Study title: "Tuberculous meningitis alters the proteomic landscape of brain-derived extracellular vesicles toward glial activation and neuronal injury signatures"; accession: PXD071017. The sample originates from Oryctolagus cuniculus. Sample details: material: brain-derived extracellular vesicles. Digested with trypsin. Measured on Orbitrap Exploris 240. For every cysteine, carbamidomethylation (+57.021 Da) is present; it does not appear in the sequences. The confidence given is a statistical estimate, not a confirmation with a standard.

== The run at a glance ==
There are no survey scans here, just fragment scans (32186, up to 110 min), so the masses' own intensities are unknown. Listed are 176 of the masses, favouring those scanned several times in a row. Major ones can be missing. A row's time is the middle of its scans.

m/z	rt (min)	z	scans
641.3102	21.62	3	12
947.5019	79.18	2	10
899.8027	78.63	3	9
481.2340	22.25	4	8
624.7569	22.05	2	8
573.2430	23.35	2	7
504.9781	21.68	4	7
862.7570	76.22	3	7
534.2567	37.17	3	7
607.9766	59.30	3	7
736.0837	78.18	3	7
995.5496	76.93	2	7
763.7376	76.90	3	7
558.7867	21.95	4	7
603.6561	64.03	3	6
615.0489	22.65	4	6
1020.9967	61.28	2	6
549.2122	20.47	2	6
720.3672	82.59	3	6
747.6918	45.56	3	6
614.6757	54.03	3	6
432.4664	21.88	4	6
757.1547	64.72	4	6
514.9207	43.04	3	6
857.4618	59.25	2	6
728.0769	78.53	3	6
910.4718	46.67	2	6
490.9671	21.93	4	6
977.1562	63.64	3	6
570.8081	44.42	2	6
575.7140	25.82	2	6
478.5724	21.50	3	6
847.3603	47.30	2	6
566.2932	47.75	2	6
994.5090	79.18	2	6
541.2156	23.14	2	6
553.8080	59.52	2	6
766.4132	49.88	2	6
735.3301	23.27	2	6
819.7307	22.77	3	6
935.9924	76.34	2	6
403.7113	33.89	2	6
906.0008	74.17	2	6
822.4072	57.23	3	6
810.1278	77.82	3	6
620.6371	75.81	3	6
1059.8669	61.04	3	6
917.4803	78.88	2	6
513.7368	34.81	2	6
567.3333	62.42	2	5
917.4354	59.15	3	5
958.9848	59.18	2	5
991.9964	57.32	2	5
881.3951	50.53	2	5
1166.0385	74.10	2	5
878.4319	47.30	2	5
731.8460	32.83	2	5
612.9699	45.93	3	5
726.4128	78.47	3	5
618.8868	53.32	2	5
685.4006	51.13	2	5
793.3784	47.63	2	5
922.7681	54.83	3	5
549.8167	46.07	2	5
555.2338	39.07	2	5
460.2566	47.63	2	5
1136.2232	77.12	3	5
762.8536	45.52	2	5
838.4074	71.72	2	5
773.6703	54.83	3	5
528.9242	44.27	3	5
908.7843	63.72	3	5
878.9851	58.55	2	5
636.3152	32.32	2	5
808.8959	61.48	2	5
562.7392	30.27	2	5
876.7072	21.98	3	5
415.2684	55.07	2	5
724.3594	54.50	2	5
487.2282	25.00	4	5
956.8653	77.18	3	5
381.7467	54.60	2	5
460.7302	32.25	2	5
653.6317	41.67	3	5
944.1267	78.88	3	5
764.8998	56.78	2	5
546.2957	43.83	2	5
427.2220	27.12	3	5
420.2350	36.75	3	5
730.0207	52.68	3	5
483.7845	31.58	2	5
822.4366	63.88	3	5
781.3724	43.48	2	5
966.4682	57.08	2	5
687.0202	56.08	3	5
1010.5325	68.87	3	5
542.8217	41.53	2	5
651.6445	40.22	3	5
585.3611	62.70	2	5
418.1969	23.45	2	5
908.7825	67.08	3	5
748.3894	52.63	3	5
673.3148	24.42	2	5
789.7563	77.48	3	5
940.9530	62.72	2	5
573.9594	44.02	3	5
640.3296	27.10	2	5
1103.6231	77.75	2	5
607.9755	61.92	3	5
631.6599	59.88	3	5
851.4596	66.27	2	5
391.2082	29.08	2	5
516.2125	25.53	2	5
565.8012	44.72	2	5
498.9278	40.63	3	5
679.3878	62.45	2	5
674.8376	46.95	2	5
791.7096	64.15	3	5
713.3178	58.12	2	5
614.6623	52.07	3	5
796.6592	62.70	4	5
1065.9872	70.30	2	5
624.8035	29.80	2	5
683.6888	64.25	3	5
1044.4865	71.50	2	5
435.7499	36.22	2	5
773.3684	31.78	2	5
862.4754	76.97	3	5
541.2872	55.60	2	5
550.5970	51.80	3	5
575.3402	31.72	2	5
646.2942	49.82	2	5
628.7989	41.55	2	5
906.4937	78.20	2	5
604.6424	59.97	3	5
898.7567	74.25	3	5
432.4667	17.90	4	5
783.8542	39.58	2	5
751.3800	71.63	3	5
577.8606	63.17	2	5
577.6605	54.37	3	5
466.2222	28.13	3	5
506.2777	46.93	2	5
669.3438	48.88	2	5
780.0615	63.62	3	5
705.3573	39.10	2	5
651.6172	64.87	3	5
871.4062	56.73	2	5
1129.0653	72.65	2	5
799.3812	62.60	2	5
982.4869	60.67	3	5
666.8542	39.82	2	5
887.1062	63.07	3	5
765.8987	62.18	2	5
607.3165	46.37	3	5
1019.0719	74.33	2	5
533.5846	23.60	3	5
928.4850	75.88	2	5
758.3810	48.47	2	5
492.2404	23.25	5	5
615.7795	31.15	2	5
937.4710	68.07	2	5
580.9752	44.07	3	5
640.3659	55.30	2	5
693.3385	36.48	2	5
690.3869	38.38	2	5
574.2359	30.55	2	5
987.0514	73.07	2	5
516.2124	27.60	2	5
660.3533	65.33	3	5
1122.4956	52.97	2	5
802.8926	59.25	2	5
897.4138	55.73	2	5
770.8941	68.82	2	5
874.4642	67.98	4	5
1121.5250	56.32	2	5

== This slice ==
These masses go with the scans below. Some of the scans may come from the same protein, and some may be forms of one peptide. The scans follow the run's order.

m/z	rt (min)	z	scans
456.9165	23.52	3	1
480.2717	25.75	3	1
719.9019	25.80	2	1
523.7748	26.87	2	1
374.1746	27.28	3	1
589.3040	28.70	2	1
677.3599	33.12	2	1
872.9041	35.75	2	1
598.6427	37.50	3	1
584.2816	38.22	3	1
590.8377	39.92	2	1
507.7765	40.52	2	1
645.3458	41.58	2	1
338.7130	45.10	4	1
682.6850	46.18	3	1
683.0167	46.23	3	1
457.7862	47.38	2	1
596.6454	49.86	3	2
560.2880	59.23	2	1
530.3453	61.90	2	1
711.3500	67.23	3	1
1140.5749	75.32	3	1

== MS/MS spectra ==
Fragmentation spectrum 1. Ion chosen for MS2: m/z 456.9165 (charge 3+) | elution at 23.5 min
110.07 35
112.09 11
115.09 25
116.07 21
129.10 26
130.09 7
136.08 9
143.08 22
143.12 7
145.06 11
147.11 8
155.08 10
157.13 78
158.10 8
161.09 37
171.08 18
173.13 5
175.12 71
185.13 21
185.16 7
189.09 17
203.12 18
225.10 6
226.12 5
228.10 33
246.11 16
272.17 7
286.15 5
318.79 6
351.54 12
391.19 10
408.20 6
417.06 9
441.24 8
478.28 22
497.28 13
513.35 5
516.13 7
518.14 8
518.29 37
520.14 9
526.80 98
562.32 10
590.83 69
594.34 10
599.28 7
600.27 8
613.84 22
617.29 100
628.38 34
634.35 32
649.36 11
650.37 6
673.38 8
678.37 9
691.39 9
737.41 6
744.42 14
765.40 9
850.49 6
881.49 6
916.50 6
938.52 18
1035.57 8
Peptide: TSGAPGNRPGSVIR [0.99]
Source protein: Sperm associated antigen 9 (SPAG9, G1SE51)
Annotation:
526.80 y10^2
175.12 y1
590.83 y12^2
518.29 y10-NH3^2
161.09 a2
628.38 y6
228.10 b3-H2O
634.35 y13^2
478.28 y9^2
938.52 y9-NH3
171.08 b2-H2O
189.09 b2
246.11 b3
145.06 internal SG
112.09 immonium R-NH3
155.08 internal PG
562.32 y11^2
1035.57 y10-NH3
881.49 y8-NH3
226.12 internal GAP

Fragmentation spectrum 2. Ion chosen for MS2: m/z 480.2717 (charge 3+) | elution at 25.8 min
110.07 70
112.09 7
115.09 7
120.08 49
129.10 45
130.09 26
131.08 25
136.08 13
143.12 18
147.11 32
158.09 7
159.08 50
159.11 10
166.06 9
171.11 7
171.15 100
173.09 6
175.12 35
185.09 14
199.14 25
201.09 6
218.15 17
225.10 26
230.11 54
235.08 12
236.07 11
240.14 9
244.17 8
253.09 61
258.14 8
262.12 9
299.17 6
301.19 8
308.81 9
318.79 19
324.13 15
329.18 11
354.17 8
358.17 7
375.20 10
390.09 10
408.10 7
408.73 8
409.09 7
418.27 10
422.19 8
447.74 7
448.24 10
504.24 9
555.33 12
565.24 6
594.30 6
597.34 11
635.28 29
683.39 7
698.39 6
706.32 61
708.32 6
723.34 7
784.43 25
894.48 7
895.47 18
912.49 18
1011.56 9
Peptide: VVSAAVQTQHSIAK [0.99]
Source protein: RAB3 GTPase activating non-catalytic protein subunit 2 (RAB3GAP2, G1SZA3)
Annotation:
171.15 a2
110.07 immonium H
230.11 internal SAA
129.10 y1-H2O
147.11 y1
130.09 y1-NH3
199.14 b2
784.43 y7
912.49 y8
895.47 y8-NH3
218.15 y2
555.33 y5
329.18 internal VQT
418.27 y4
448.24 y8-NH3^2
240.14 internal VSA-H2O
1011.56 y9
258.14 internal VSA
894.48 y8-H2O
447.74 y8-H2O^2
683.39 y6
358.17 internal QTQ
299.17 internal AVQ

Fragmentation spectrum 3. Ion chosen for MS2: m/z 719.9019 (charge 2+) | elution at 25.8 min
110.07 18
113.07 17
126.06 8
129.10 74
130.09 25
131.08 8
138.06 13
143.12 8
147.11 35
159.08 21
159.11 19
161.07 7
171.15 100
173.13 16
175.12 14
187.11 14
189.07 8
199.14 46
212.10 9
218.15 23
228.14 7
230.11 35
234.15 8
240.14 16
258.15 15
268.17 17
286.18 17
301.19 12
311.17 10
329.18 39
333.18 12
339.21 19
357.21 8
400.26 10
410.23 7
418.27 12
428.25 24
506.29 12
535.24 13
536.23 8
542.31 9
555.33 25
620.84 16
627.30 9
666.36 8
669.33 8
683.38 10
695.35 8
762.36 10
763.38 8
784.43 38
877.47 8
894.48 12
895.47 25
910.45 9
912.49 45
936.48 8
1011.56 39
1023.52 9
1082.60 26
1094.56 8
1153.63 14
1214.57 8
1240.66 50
The same neutral mass as scan 2, at another charge and at about the same time. Shared peaks include that scan's y1, y2, y4, y5, y6, y7, y8 and y9.
Peptide: VVSAAVQTQHSIAK [0.99]
Source protein: RAB3 GTPase activating non-catalytic protein subunit 2 (RAB3GAP2, G1SZA3)
Annotation:
171.15 a2
129.10 y1-H2O
1240.66 y12
199.14 b2
912.49 y8
1011.56 y9
329.18 internal VQT
784.43 y7
230.11 internal QT
147.11 y1
1082.60 y10
555.33 y5
130.09 y1-NH3
895.47 y8-NH3
428.25 b5
218.15 y2
159.08 internal SA
159.11 internal VS-CO
339.21 b4-H2O
110.07 immonium H
268.17 b3-H2O
286.18 b3
240.14 internal VSA-H2O
620.84 y12^2
258.15 internal VSA
1153.63 y11
187.11 internal VS
894.48 y8-H2O
506.29 y9^2
418.27 y4
683.38 y6
311.17 internal VQT-H2O
400.26 y4-H2O
212.10 internal QT-H2O
357.21 b4
666.36 y6-NH3
131.08 internal SA-CO
228.14 internal VQ
410.23 b5-H2O

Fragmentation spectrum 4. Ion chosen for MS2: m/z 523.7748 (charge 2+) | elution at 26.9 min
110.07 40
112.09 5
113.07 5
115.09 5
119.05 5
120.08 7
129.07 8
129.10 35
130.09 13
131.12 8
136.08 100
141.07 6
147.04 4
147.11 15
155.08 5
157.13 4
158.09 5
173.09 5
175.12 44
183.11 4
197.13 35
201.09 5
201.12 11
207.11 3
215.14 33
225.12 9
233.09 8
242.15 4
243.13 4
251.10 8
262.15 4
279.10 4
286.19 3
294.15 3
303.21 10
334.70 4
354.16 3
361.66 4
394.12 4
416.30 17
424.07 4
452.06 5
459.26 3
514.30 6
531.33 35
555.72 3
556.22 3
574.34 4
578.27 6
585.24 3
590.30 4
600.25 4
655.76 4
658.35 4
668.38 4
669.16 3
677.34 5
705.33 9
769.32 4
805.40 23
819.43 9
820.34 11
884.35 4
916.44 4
Peptide: LQGAVCGVSR [0.85]; ELGSEEVRK [0.05]
Source protein: C-type lectin domain-containing protein (G1TDU5)
Annotation for the leading candidate:
175.12 y1
805.40 y8
225.12 b2-NH3
578.27 y5
112.09 immonium R-NH3
158.09 y1-NH3
677.34 y6
242.15 b2
916.44 y9-NH3
262.15 y2

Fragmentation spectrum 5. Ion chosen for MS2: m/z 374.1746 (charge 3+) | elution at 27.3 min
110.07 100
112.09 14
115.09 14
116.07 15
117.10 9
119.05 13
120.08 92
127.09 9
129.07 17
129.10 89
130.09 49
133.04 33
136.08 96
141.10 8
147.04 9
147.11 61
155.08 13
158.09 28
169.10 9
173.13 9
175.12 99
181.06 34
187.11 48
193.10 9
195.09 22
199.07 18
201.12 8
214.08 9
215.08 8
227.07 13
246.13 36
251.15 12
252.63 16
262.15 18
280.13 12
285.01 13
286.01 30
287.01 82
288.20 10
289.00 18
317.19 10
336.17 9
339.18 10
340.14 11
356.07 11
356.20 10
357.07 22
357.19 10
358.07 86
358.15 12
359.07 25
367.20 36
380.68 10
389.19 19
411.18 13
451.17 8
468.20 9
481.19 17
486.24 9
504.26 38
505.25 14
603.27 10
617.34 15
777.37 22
Peptide: EDVCLHGYK [0.99]
Source protein: Twinfilin-1 (TWF1, A0A5F9CTW0)
Annotation:
110.07 immonium H
136.08 immonium Y
129.10 y1-H2O
147.11 y1
130.09 y1-NH3
504.26 y4
367.20 y3
133.04 immonium C(cam)
777.37 y6
389.19 y6^2
252.63 y4^2
617.34 y5
411.18 internal CLH
227.07 b2-H2O
358.15 internal HGY
380.68 y6-NH3^2
468.20 internal CLHG
486.24 y4-H2O

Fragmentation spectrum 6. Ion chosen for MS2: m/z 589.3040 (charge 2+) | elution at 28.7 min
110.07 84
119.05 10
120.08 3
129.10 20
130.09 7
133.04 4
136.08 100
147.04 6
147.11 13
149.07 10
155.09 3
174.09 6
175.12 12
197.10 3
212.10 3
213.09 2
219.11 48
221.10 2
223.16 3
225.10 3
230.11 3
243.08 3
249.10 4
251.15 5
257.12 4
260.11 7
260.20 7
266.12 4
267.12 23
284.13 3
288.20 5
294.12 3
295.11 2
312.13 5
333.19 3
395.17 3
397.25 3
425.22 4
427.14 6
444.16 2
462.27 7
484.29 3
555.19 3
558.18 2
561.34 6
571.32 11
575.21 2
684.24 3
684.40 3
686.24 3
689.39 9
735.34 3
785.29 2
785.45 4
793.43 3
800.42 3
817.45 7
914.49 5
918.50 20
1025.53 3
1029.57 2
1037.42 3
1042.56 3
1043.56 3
Peptide: MQTQQVSSLR [0.90]
Source protein: non-specific serine/threonine protein kinase (ROCK2, G1TY77)
Annotation:
918.50 y8
175.12 y1
689.39 y6
817.45 y7
462.27 y4
260.11 b2
561.34 y5
288.20 y2
243.08 b2-NH3
800.42 y7-NH3
Likely also present: YMCEHQETISSHLK, 3+, precursor 588.27. Ions: y1 147.11, y2 260.20, b2 295.11, y3 397.25, y5 571.32, y6 684.40, y7 785.45, y8 914.49, y9 1042.56

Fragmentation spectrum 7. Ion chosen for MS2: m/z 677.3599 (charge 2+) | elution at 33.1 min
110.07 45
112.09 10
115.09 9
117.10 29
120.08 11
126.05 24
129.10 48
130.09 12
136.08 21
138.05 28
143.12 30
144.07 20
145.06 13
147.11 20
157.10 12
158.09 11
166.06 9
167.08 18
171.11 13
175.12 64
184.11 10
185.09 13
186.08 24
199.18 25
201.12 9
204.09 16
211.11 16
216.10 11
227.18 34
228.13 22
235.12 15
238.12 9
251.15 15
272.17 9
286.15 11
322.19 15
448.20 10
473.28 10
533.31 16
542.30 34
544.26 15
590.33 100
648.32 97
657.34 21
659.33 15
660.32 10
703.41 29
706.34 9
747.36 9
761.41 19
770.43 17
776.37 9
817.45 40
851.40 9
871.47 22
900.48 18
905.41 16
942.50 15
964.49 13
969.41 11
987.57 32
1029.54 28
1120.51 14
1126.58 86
Peptide: VQPSATLDAAQPR [0.99]
Source protein: Extracellular superoxide dismutase [Cu-Zn] (SOD3, P41975)
Annotation:
1126.58 y11
175.12 y1
542.30 y5
1029.54 y10
871.47 y8
228.13 b2
657.34 y6
770.43 y7
211.11 b2-NH3
942.50 y9
158.09 y1-NH3
112.09 immonium R-NH3
272.17 y2

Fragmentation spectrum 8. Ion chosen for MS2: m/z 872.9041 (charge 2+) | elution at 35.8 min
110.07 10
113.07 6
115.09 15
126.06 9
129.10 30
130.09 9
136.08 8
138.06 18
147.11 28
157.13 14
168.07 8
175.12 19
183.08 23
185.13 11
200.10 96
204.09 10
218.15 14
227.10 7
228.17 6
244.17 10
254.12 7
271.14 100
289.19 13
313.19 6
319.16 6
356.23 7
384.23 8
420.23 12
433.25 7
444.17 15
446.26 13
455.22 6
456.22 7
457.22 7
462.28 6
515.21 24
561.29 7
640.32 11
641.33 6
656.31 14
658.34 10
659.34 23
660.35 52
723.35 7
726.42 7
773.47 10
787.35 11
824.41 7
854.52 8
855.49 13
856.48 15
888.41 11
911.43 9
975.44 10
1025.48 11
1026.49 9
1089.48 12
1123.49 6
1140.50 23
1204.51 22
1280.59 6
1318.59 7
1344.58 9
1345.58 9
Peptide: no reliable match

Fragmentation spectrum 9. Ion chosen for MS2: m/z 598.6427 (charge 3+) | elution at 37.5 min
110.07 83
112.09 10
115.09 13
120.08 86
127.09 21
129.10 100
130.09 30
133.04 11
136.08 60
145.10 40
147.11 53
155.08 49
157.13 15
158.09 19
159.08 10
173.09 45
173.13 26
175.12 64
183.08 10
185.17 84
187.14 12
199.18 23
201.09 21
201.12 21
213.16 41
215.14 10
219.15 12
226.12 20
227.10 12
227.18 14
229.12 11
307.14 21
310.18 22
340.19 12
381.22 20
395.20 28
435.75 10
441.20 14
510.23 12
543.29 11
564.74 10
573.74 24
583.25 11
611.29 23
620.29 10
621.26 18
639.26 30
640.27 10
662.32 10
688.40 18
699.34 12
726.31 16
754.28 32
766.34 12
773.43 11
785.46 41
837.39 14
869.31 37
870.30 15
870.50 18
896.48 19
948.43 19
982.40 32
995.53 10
Peptide: ATASGNEHIQPPPLAYK [0.90]
Source protein: RAB3 GTPase activating non-catalytic protein subunit 2 (RAB3GAP2, G1SZA3)
Annotation:
129.10 y1-H2O
110.07 immonium H
136.08 immonium Y
147.11 y1
155.08 b2-H2O
173.09 b2
785.46 y7
145.10 a2
130.09 y1-NH3
310.18 y2
226.12 b3-H2O
381.22 y3
688.40 y6

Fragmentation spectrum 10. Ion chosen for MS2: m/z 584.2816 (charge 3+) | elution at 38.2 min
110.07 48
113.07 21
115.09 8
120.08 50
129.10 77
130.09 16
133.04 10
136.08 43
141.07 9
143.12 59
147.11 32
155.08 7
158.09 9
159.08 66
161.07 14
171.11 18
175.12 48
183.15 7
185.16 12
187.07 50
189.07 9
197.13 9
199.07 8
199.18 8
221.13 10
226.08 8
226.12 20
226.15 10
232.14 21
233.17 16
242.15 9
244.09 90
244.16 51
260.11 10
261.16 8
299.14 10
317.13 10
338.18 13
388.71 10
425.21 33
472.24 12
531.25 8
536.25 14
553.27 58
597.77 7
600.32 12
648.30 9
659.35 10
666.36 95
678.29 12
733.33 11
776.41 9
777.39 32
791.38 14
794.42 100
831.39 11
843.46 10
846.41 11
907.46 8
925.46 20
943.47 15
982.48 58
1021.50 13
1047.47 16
Peptide: AVDGITFSEGDKSPDGR [0.99]
Source protein: Neural cell adhesion molecule 2 (NCAM2, G1T2S8)
Annotation:
143.12 a2
120.08 immonium F
175.12 y1
232.14 y2
171.11 b2
1047.47 y10
831.39 y8
659.35 y6
158.09 y1-NH3
531.25 y5
597.77 y11^2
Likely also present: DAGMQLQSYR, 2+, precursor 584.77. Ions: b2 187.07, b3 244.09, y2 338.18, y3 425.21, y4 553.27, y5 666.36, y6 794.42, y7 925.46, y8 982.48

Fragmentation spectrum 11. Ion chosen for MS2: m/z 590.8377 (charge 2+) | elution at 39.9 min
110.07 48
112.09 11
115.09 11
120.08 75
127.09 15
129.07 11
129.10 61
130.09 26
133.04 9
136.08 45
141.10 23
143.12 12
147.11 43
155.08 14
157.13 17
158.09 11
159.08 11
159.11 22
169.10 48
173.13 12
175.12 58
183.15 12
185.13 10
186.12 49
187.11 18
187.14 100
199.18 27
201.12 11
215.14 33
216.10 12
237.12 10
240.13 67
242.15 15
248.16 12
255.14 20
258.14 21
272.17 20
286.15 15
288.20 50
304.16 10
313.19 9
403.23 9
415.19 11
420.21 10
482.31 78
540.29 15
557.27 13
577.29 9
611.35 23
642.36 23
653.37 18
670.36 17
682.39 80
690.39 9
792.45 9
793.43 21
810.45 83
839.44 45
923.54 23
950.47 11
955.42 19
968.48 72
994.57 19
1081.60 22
Peptide: VSALQAEPLPR [0.99]
Source protein: RAB3 GTPase activating non-catalytic protein subunit 2 (RAB3GAP2, G1SZA3)
Annotation:
810.45 y7
682.39 y6
482.31 y4
240.13 b3-H2O
175.12 y1
169.10 b2-H2O
923.54 y8
611.35 y5
159.11 a2
1081.60 y10
793.43 y7-NH3
258.14 b3
255.14 y2-NH3
272.17 y2
994.57 y9
187.11 b2
112.09 immonium R-NH3
158.09 y1-NH3
313.19 internal ALQ
Likely also present: TLEGELHDLR, 2+, precursor 591.81. Ions: b2 215.14, y2 288.20, y3 403.23, y4 540.29, y5 653.37, y7 839.44, y8 968.48

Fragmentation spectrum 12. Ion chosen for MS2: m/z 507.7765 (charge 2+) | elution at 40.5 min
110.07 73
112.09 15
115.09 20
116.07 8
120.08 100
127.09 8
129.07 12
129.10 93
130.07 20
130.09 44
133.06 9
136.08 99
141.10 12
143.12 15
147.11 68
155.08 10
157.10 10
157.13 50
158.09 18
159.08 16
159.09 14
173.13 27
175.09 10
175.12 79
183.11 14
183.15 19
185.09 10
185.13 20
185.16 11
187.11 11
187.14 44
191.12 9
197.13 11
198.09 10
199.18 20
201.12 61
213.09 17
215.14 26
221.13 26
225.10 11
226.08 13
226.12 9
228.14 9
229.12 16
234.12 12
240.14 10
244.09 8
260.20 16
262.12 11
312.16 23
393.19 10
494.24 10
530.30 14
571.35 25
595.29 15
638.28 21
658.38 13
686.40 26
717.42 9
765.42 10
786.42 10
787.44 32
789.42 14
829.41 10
Peptide: QDLSPDVLK [0.90]
Source protein: RAB3 GTPase activating non-catalytic protein subunit 2 (RAB3GAP2, G1SZA3)
Annotation:
129.10 y1-H2O
147.11 y1
130.09 y1-NH3
571.35 y5
638.28 b6-H2O
260.20 y2
658.38 y6
226.08 b2-H2O
244.09 b2

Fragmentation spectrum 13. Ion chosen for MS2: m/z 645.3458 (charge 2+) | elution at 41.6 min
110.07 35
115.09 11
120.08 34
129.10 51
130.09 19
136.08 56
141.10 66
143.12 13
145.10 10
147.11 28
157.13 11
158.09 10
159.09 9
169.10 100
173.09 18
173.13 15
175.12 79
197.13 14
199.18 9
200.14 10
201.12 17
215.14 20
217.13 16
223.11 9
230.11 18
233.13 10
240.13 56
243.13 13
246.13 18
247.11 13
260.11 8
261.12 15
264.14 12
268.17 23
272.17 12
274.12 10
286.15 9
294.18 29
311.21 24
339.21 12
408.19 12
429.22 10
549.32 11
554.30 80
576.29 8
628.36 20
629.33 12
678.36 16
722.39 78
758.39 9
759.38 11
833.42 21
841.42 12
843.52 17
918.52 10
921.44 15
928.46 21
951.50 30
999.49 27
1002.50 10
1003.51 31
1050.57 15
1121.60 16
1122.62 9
Peptide: APAVTQPAPYFK [0.99]
Source protein: Thioredoxin-dependent peroxide reductase, mitochondrial (PRDX3, A0A5F9C1C3)
Annotation:
169.10 b2
554.30 y4
722.39 y6
141.10 a2
240.13 b3
136.08 immonium Y
129.10 y1-H2O
120.08 immonium F
951.50 y8
294.18 y2
147.11 y1
311.21 a4
268.17 internal PAV
833.42 y7-NH3
130.09 y1-NH3
230.11 internal TQ
201.12 internal VT
1121.60 y10
1050.57 y9
173.13 internal VT-CO
261.12 internal PY
339.21 b4
408.19 internal PYF
429.22 internal PAPY
233.13 internal PY-CO

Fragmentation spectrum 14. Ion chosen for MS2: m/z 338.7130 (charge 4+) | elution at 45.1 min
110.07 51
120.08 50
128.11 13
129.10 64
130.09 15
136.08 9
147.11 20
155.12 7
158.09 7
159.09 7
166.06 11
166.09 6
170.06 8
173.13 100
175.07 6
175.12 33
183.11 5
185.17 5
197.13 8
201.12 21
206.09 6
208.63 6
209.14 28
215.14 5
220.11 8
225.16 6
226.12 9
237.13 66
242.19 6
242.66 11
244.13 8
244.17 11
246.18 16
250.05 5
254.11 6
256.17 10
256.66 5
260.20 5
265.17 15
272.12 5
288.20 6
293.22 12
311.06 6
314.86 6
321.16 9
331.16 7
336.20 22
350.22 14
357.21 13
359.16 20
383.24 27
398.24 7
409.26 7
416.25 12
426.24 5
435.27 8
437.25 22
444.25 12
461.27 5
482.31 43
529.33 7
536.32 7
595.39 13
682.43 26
Peptide: LKDSILSIVHVK [0.99]
Source protein: Sperm associated antigen 9 (SPAG9, G1SE51)
Annotation:
129.10 y1-H2O
110.07 immonium H
482.31 y4
383.24 y3
682.43 y6
437.25 internal SIVH
336.20 internal VHV
147.11 y1
246.18 y2
130.09 y1-NH3
350.22 internal IVH
357.21 b3
595.39 y5
416.25 a4
444.25 b4
242.19 b2
225.16 b2-NH3
426.24 b4-H2O

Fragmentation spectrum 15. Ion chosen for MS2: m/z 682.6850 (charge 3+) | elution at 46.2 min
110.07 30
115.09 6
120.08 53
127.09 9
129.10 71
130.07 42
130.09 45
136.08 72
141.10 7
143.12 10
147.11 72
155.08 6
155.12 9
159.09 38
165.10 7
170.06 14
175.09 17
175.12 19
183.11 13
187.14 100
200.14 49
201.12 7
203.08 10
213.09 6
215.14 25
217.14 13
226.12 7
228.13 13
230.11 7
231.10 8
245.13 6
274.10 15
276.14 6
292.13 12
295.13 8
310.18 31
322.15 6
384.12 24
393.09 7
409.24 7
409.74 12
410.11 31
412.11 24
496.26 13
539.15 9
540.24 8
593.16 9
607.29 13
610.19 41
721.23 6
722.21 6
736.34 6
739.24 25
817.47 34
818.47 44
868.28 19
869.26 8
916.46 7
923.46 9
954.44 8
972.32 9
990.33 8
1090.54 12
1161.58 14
Peptide: TLTGDVANLASEKEELNNK [0.60]; anything else [0.40]
Source protein: non-specific serine/threonine protein kinase (ROCK2, G1TY77), if the peptide is right
Annotation:
187.14 a2
147.11 y1
129.10 y1-H2O
130.09 y1-NH3
215.14 b2
274.10 internal TGD
1161.58 y10
1090.54 y9
916.46 y17^2

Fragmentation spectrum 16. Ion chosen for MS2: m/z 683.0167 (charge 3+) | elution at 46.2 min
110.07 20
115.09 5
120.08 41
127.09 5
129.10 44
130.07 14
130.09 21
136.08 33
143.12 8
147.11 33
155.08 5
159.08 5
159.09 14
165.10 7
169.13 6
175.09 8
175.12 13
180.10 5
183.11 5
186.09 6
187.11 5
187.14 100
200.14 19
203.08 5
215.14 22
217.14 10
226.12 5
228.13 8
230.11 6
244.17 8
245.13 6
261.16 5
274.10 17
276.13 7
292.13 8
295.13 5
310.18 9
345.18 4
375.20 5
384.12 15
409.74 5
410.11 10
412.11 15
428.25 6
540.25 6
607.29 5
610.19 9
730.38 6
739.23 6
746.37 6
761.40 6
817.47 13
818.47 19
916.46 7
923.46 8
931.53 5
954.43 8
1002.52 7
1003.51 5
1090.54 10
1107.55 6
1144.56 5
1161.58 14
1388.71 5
Peptide: TLTGDVANLASEKEELNNK picked at isotope +1 [0.99]
Source protein: non-specific serine/threonine protein kinase (ROCK2, G1TY77)
Annotation:
187.14 a2
129.10 y1-H2O
147.11 y1
215.14 b2
130.09 y1-NH3
274.10 internal TGD
1161.58 y10
1090.54 y9
916.46 y17^2
730.38 y13^2
746.37 y6
261.16 y2
1144.56 y10-NH3
1388.71 y12
1003.51 y8
375.20 y3
345.18 internal SEK

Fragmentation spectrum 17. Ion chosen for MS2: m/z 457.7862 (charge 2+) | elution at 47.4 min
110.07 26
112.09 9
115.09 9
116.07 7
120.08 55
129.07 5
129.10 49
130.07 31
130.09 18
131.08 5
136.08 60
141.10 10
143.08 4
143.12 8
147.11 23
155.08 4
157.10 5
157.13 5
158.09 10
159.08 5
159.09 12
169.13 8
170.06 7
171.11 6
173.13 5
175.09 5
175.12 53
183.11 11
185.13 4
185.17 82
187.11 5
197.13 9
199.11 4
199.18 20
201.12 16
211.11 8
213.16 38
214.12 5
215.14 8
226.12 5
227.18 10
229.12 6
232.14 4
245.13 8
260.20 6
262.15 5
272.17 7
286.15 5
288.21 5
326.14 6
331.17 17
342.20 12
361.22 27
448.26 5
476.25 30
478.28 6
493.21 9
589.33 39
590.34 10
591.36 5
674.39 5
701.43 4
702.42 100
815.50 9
Peptide: VILLDVSR [0.99]
Source protein: RAB3 GTPase activating non-catalytic protein subunit 2 (RAB3GAP2, G1SZA3)
Annotation:
702.42 y6
185.17 a2
175.12 y1
589.33 y5
213.16 b2
476.25 y4
361.22 y3
199.18 internal IL-CO
201.12 internal LD-CO
342.20 internal LLD
158.09 y1-NH3
227.18 internal IL
815.50 y7
112.09 immonium R-NH3
245.13 y2-NH3
229.12 internal LD
187.11 internal VS
262.15 y2

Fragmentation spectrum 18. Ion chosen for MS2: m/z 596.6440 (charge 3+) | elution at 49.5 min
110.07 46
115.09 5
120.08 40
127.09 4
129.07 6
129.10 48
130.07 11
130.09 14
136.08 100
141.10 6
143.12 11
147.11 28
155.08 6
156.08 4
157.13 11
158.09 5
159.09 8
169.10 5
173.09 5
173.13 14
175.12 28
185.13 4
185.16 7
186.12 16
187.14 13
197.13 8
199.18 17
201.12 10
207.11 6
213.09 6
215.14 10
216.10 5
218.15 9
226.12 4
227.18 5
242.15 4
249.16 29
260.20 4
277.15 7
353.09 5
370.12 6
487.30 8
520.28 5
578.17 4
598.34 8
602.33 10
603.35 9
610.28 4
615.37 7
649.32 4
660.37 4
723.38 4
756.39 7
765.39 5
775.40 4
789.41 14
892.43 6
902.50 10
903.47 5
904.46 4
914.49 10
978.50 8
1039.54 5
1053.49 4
Peptide: LYTLEEHLSNELQAK [0.99]
Source protein: non-specific serine/threonine protein kinase (ROCK2, G1TY77)
Annotation:
136.08 immonium Y
129.10 y1-H2O
110.07 immonium H
249.16 a2
147.11 y1
130.09 y1-NH3
789.41 y7
187.14 internal TL-CO
602.33 b5-H2O
902.50 y8
215.14 internal TL
201.12 y2-NH3
218.15 y2
197.13 internal TL-H2O
756.39 y13^2
277.15 b2
1039.54 y9
520.28 y9^2
649.32 y11^2
242.15 internal LQ

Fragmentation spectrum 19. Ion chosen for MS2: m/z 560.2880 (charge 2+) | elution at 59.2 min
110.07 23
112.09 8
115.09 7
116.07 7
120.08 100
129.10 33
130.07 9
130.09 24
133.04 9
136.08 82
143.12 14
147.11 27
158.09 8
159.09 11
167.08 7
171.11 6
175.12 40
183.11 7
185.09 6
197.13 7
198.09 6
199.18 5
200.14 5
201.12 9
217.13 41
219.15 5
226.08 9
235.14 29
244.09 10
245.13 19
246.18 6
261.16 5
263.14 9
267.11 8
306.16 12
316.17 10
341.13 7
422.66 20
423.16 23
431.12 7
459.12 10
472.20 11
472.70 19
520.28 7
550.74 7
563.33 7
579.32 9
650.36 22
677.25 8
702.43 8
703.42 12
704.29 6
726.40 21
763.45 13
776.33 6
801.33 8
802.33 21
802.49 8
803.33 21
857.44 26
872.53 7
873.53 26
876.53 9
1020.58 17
Peptide: VYMYQLFR [0.99]
Source protein: Glycogen synthase kinase 3 alpha (GSK3A, G1U0J7)
Annotation:
120.08 immonium F
136.08 immonium Y
175.12 y1
235.14 a2
857.44 y6
726.40 y5
245.13 b2-H2O
263.14 b2
112.09 immonium R-NH3
158.09 y1-NH3
563.33 y4
Likely also present: QDLLAYLQR, 2+, precursor 560.31. Ions: b2 244.09, y4 579.32, y5 650.36, y6 763.45, y7 876.53

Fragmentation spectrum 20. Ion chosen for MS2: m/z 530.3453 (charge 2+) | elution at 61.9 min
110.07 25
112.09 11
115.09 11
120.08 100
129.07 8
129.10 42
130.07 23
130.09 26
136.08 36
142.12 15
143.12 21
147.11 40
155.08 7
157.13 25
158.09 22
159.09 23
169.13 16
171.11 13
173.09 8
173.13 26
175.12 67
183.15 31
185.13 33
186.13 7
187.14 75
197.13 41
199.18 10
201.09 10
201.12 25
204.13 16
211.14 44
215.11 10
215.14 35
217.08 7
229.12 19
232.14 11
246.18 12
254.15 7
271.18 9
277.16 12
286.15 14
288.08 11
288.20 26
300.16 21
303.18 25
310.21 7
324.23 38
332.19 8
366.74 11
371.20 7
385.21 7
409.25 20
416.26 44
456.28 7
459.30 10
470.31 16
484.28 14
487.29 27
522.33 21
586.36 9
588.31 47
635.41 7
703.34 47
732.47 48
Peptide: LTIPIIYVK [0.99]
Source protein: Glycogen synthase kinase 3 alpha (GSK3A, G1U0J7)
Annotation:
187.14 a2
732.47 y6
129.10 y1-H2O
197.13 b2-H2O
147.11 y1
324.23 internal IPI
136.08 immonium Y
215.14 b2
487.29 internal PIIY
130.09 y1-NH3
522.33 y4
409.25 y3
246.18 y2
366.74 y6^2
586.36 internal PIIYV
635.41 y5
310.21 b3-H2O
Likely also present: LAVEALSSLDGDLAGR, 3+, precursor 529.62. Ions: y1 175.12, b2 185.13, y2 232.14, y3 303.18, y4 416.26, b5 484.28, y6 588.31, y7 703.34

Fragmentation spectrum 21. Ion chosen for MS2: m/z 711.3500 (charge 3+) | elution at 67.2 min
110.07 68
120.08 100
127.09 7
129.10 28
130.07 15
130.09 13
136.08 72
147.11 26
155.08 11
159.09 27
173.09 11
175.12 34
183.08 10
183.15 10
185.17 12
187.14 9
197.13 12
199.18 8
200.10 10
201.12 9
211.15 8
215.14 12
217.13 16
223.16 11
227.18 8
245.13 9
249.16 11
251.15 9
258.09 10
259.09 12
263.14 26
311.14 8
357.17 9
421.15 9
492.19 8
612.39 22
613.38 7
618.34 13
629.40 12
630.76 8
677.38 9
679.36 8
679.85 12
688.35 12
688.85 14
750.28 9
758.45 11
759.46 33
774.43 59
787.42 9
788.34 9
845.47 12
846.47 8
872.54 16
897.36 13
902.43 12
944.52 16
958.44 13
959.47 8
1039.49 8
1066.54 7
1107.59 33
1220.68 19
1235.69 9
Peptide: unidentified

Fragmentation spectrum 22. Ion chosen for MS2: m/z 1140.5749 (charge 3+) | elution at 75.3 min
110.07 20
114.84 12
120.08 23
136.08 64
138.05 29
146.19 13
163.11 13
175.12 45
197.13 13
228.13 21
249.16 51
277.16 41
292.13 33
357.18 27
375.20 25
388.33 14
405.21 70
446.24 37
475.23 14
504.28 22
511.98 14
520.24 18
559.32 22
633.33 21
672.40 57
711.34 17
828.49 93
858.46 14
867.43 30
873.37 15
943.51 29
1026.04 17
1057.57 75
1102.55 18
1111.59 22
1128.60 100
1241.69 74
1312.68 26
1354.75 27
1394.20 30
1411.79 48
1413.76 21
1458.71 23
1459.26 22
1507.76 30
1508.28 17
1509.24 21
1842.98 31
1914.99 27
Peptide: no peptide assigned

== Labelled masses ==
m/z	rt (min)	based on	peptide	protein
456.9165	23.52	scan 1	TSGAPGNRPGSVIR	SPAG9
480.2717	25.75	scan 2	VVSAAVQTQHSIAK	RAB3GAP2
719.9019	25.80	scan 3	VVSAAVQTQHSIAK	RAB3GAP2
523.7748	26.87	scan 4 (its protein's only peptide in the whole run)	LQGAVCGVSR	C-type lectin domain-containing protein (G1TDU5) (rests on one peptide)
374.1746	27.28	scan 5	EDVCLHGYK	TWF1
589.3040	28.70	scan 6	MQTQQVSSLR	ROCK2
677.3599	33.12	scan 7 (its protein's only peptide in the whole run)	VQPSATLDAAQPR	SOD3 (rests on one peptide)
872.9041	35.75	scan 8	unknown	-
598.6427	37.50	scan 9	ATASGNEHIQPPPLAYK	RAB3GAP2
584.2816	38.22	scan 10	AVDGITFSEGDKSPDGR	NCAM2
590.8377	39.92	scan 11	VSALQAEPLPR	RAB3GAP2
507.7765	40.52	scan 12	QDLSPDVLK	RAB3GAP2
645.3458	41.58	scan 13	APAVTQPAPYFK	PRDX3
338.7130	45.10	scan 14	LKDSILSIVHVK	SPAG9
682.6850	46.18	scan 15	TLTGDVANLASEKEELNNK (uncertain)	ROCK2, if the peptide is right
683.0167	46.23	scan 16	TLTGDVANLASEKEELNNK picked at isotope +1	ROCK2
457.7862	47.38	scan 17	VILLDVSR	RAB3GAP2
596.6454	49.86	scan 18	LYTLEEHLSNELQAK	ROCK2
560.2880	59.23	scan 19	VYMYQLFR	GSK3A
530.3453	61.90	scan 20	LTIPIIYVK	GSK3A
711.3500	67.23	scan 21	unknown	-
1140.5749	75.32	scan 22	unknown	-

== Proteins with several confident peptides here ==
- Scans 1 and 14: 2 peptides of Sperm associated antigen 9 (SPAG9, G1SE51). These scans cover residues 814-825 and 1006-1019 of its 1149 residues.
- Scans 2, 3, 9, 11, 12 and 17: 5 peptides of RAB3 GTPase activating non-catalytic protein subunit 2 (RAB3GAP2, G1SZA3). These scans cover residues 274-290, 444-451, 950-960, 985-993 and 1256-1269 of its 1429 residues.
- Scans 6, 16 and 18: 3 peptides of non-specific serine/threonine protein kinase (ROCK2, G1TY77). These scans cover residues 192-206, 555-564 and 720-738 of its 1131 residues. Scan 15 may belong here too.
- Scans 19 and 20: 2 peptides of Glycogen synthase kinase 3 alpha (GSK3A, G1U0J7). These scans cover residues 132-148 of its 401 residues.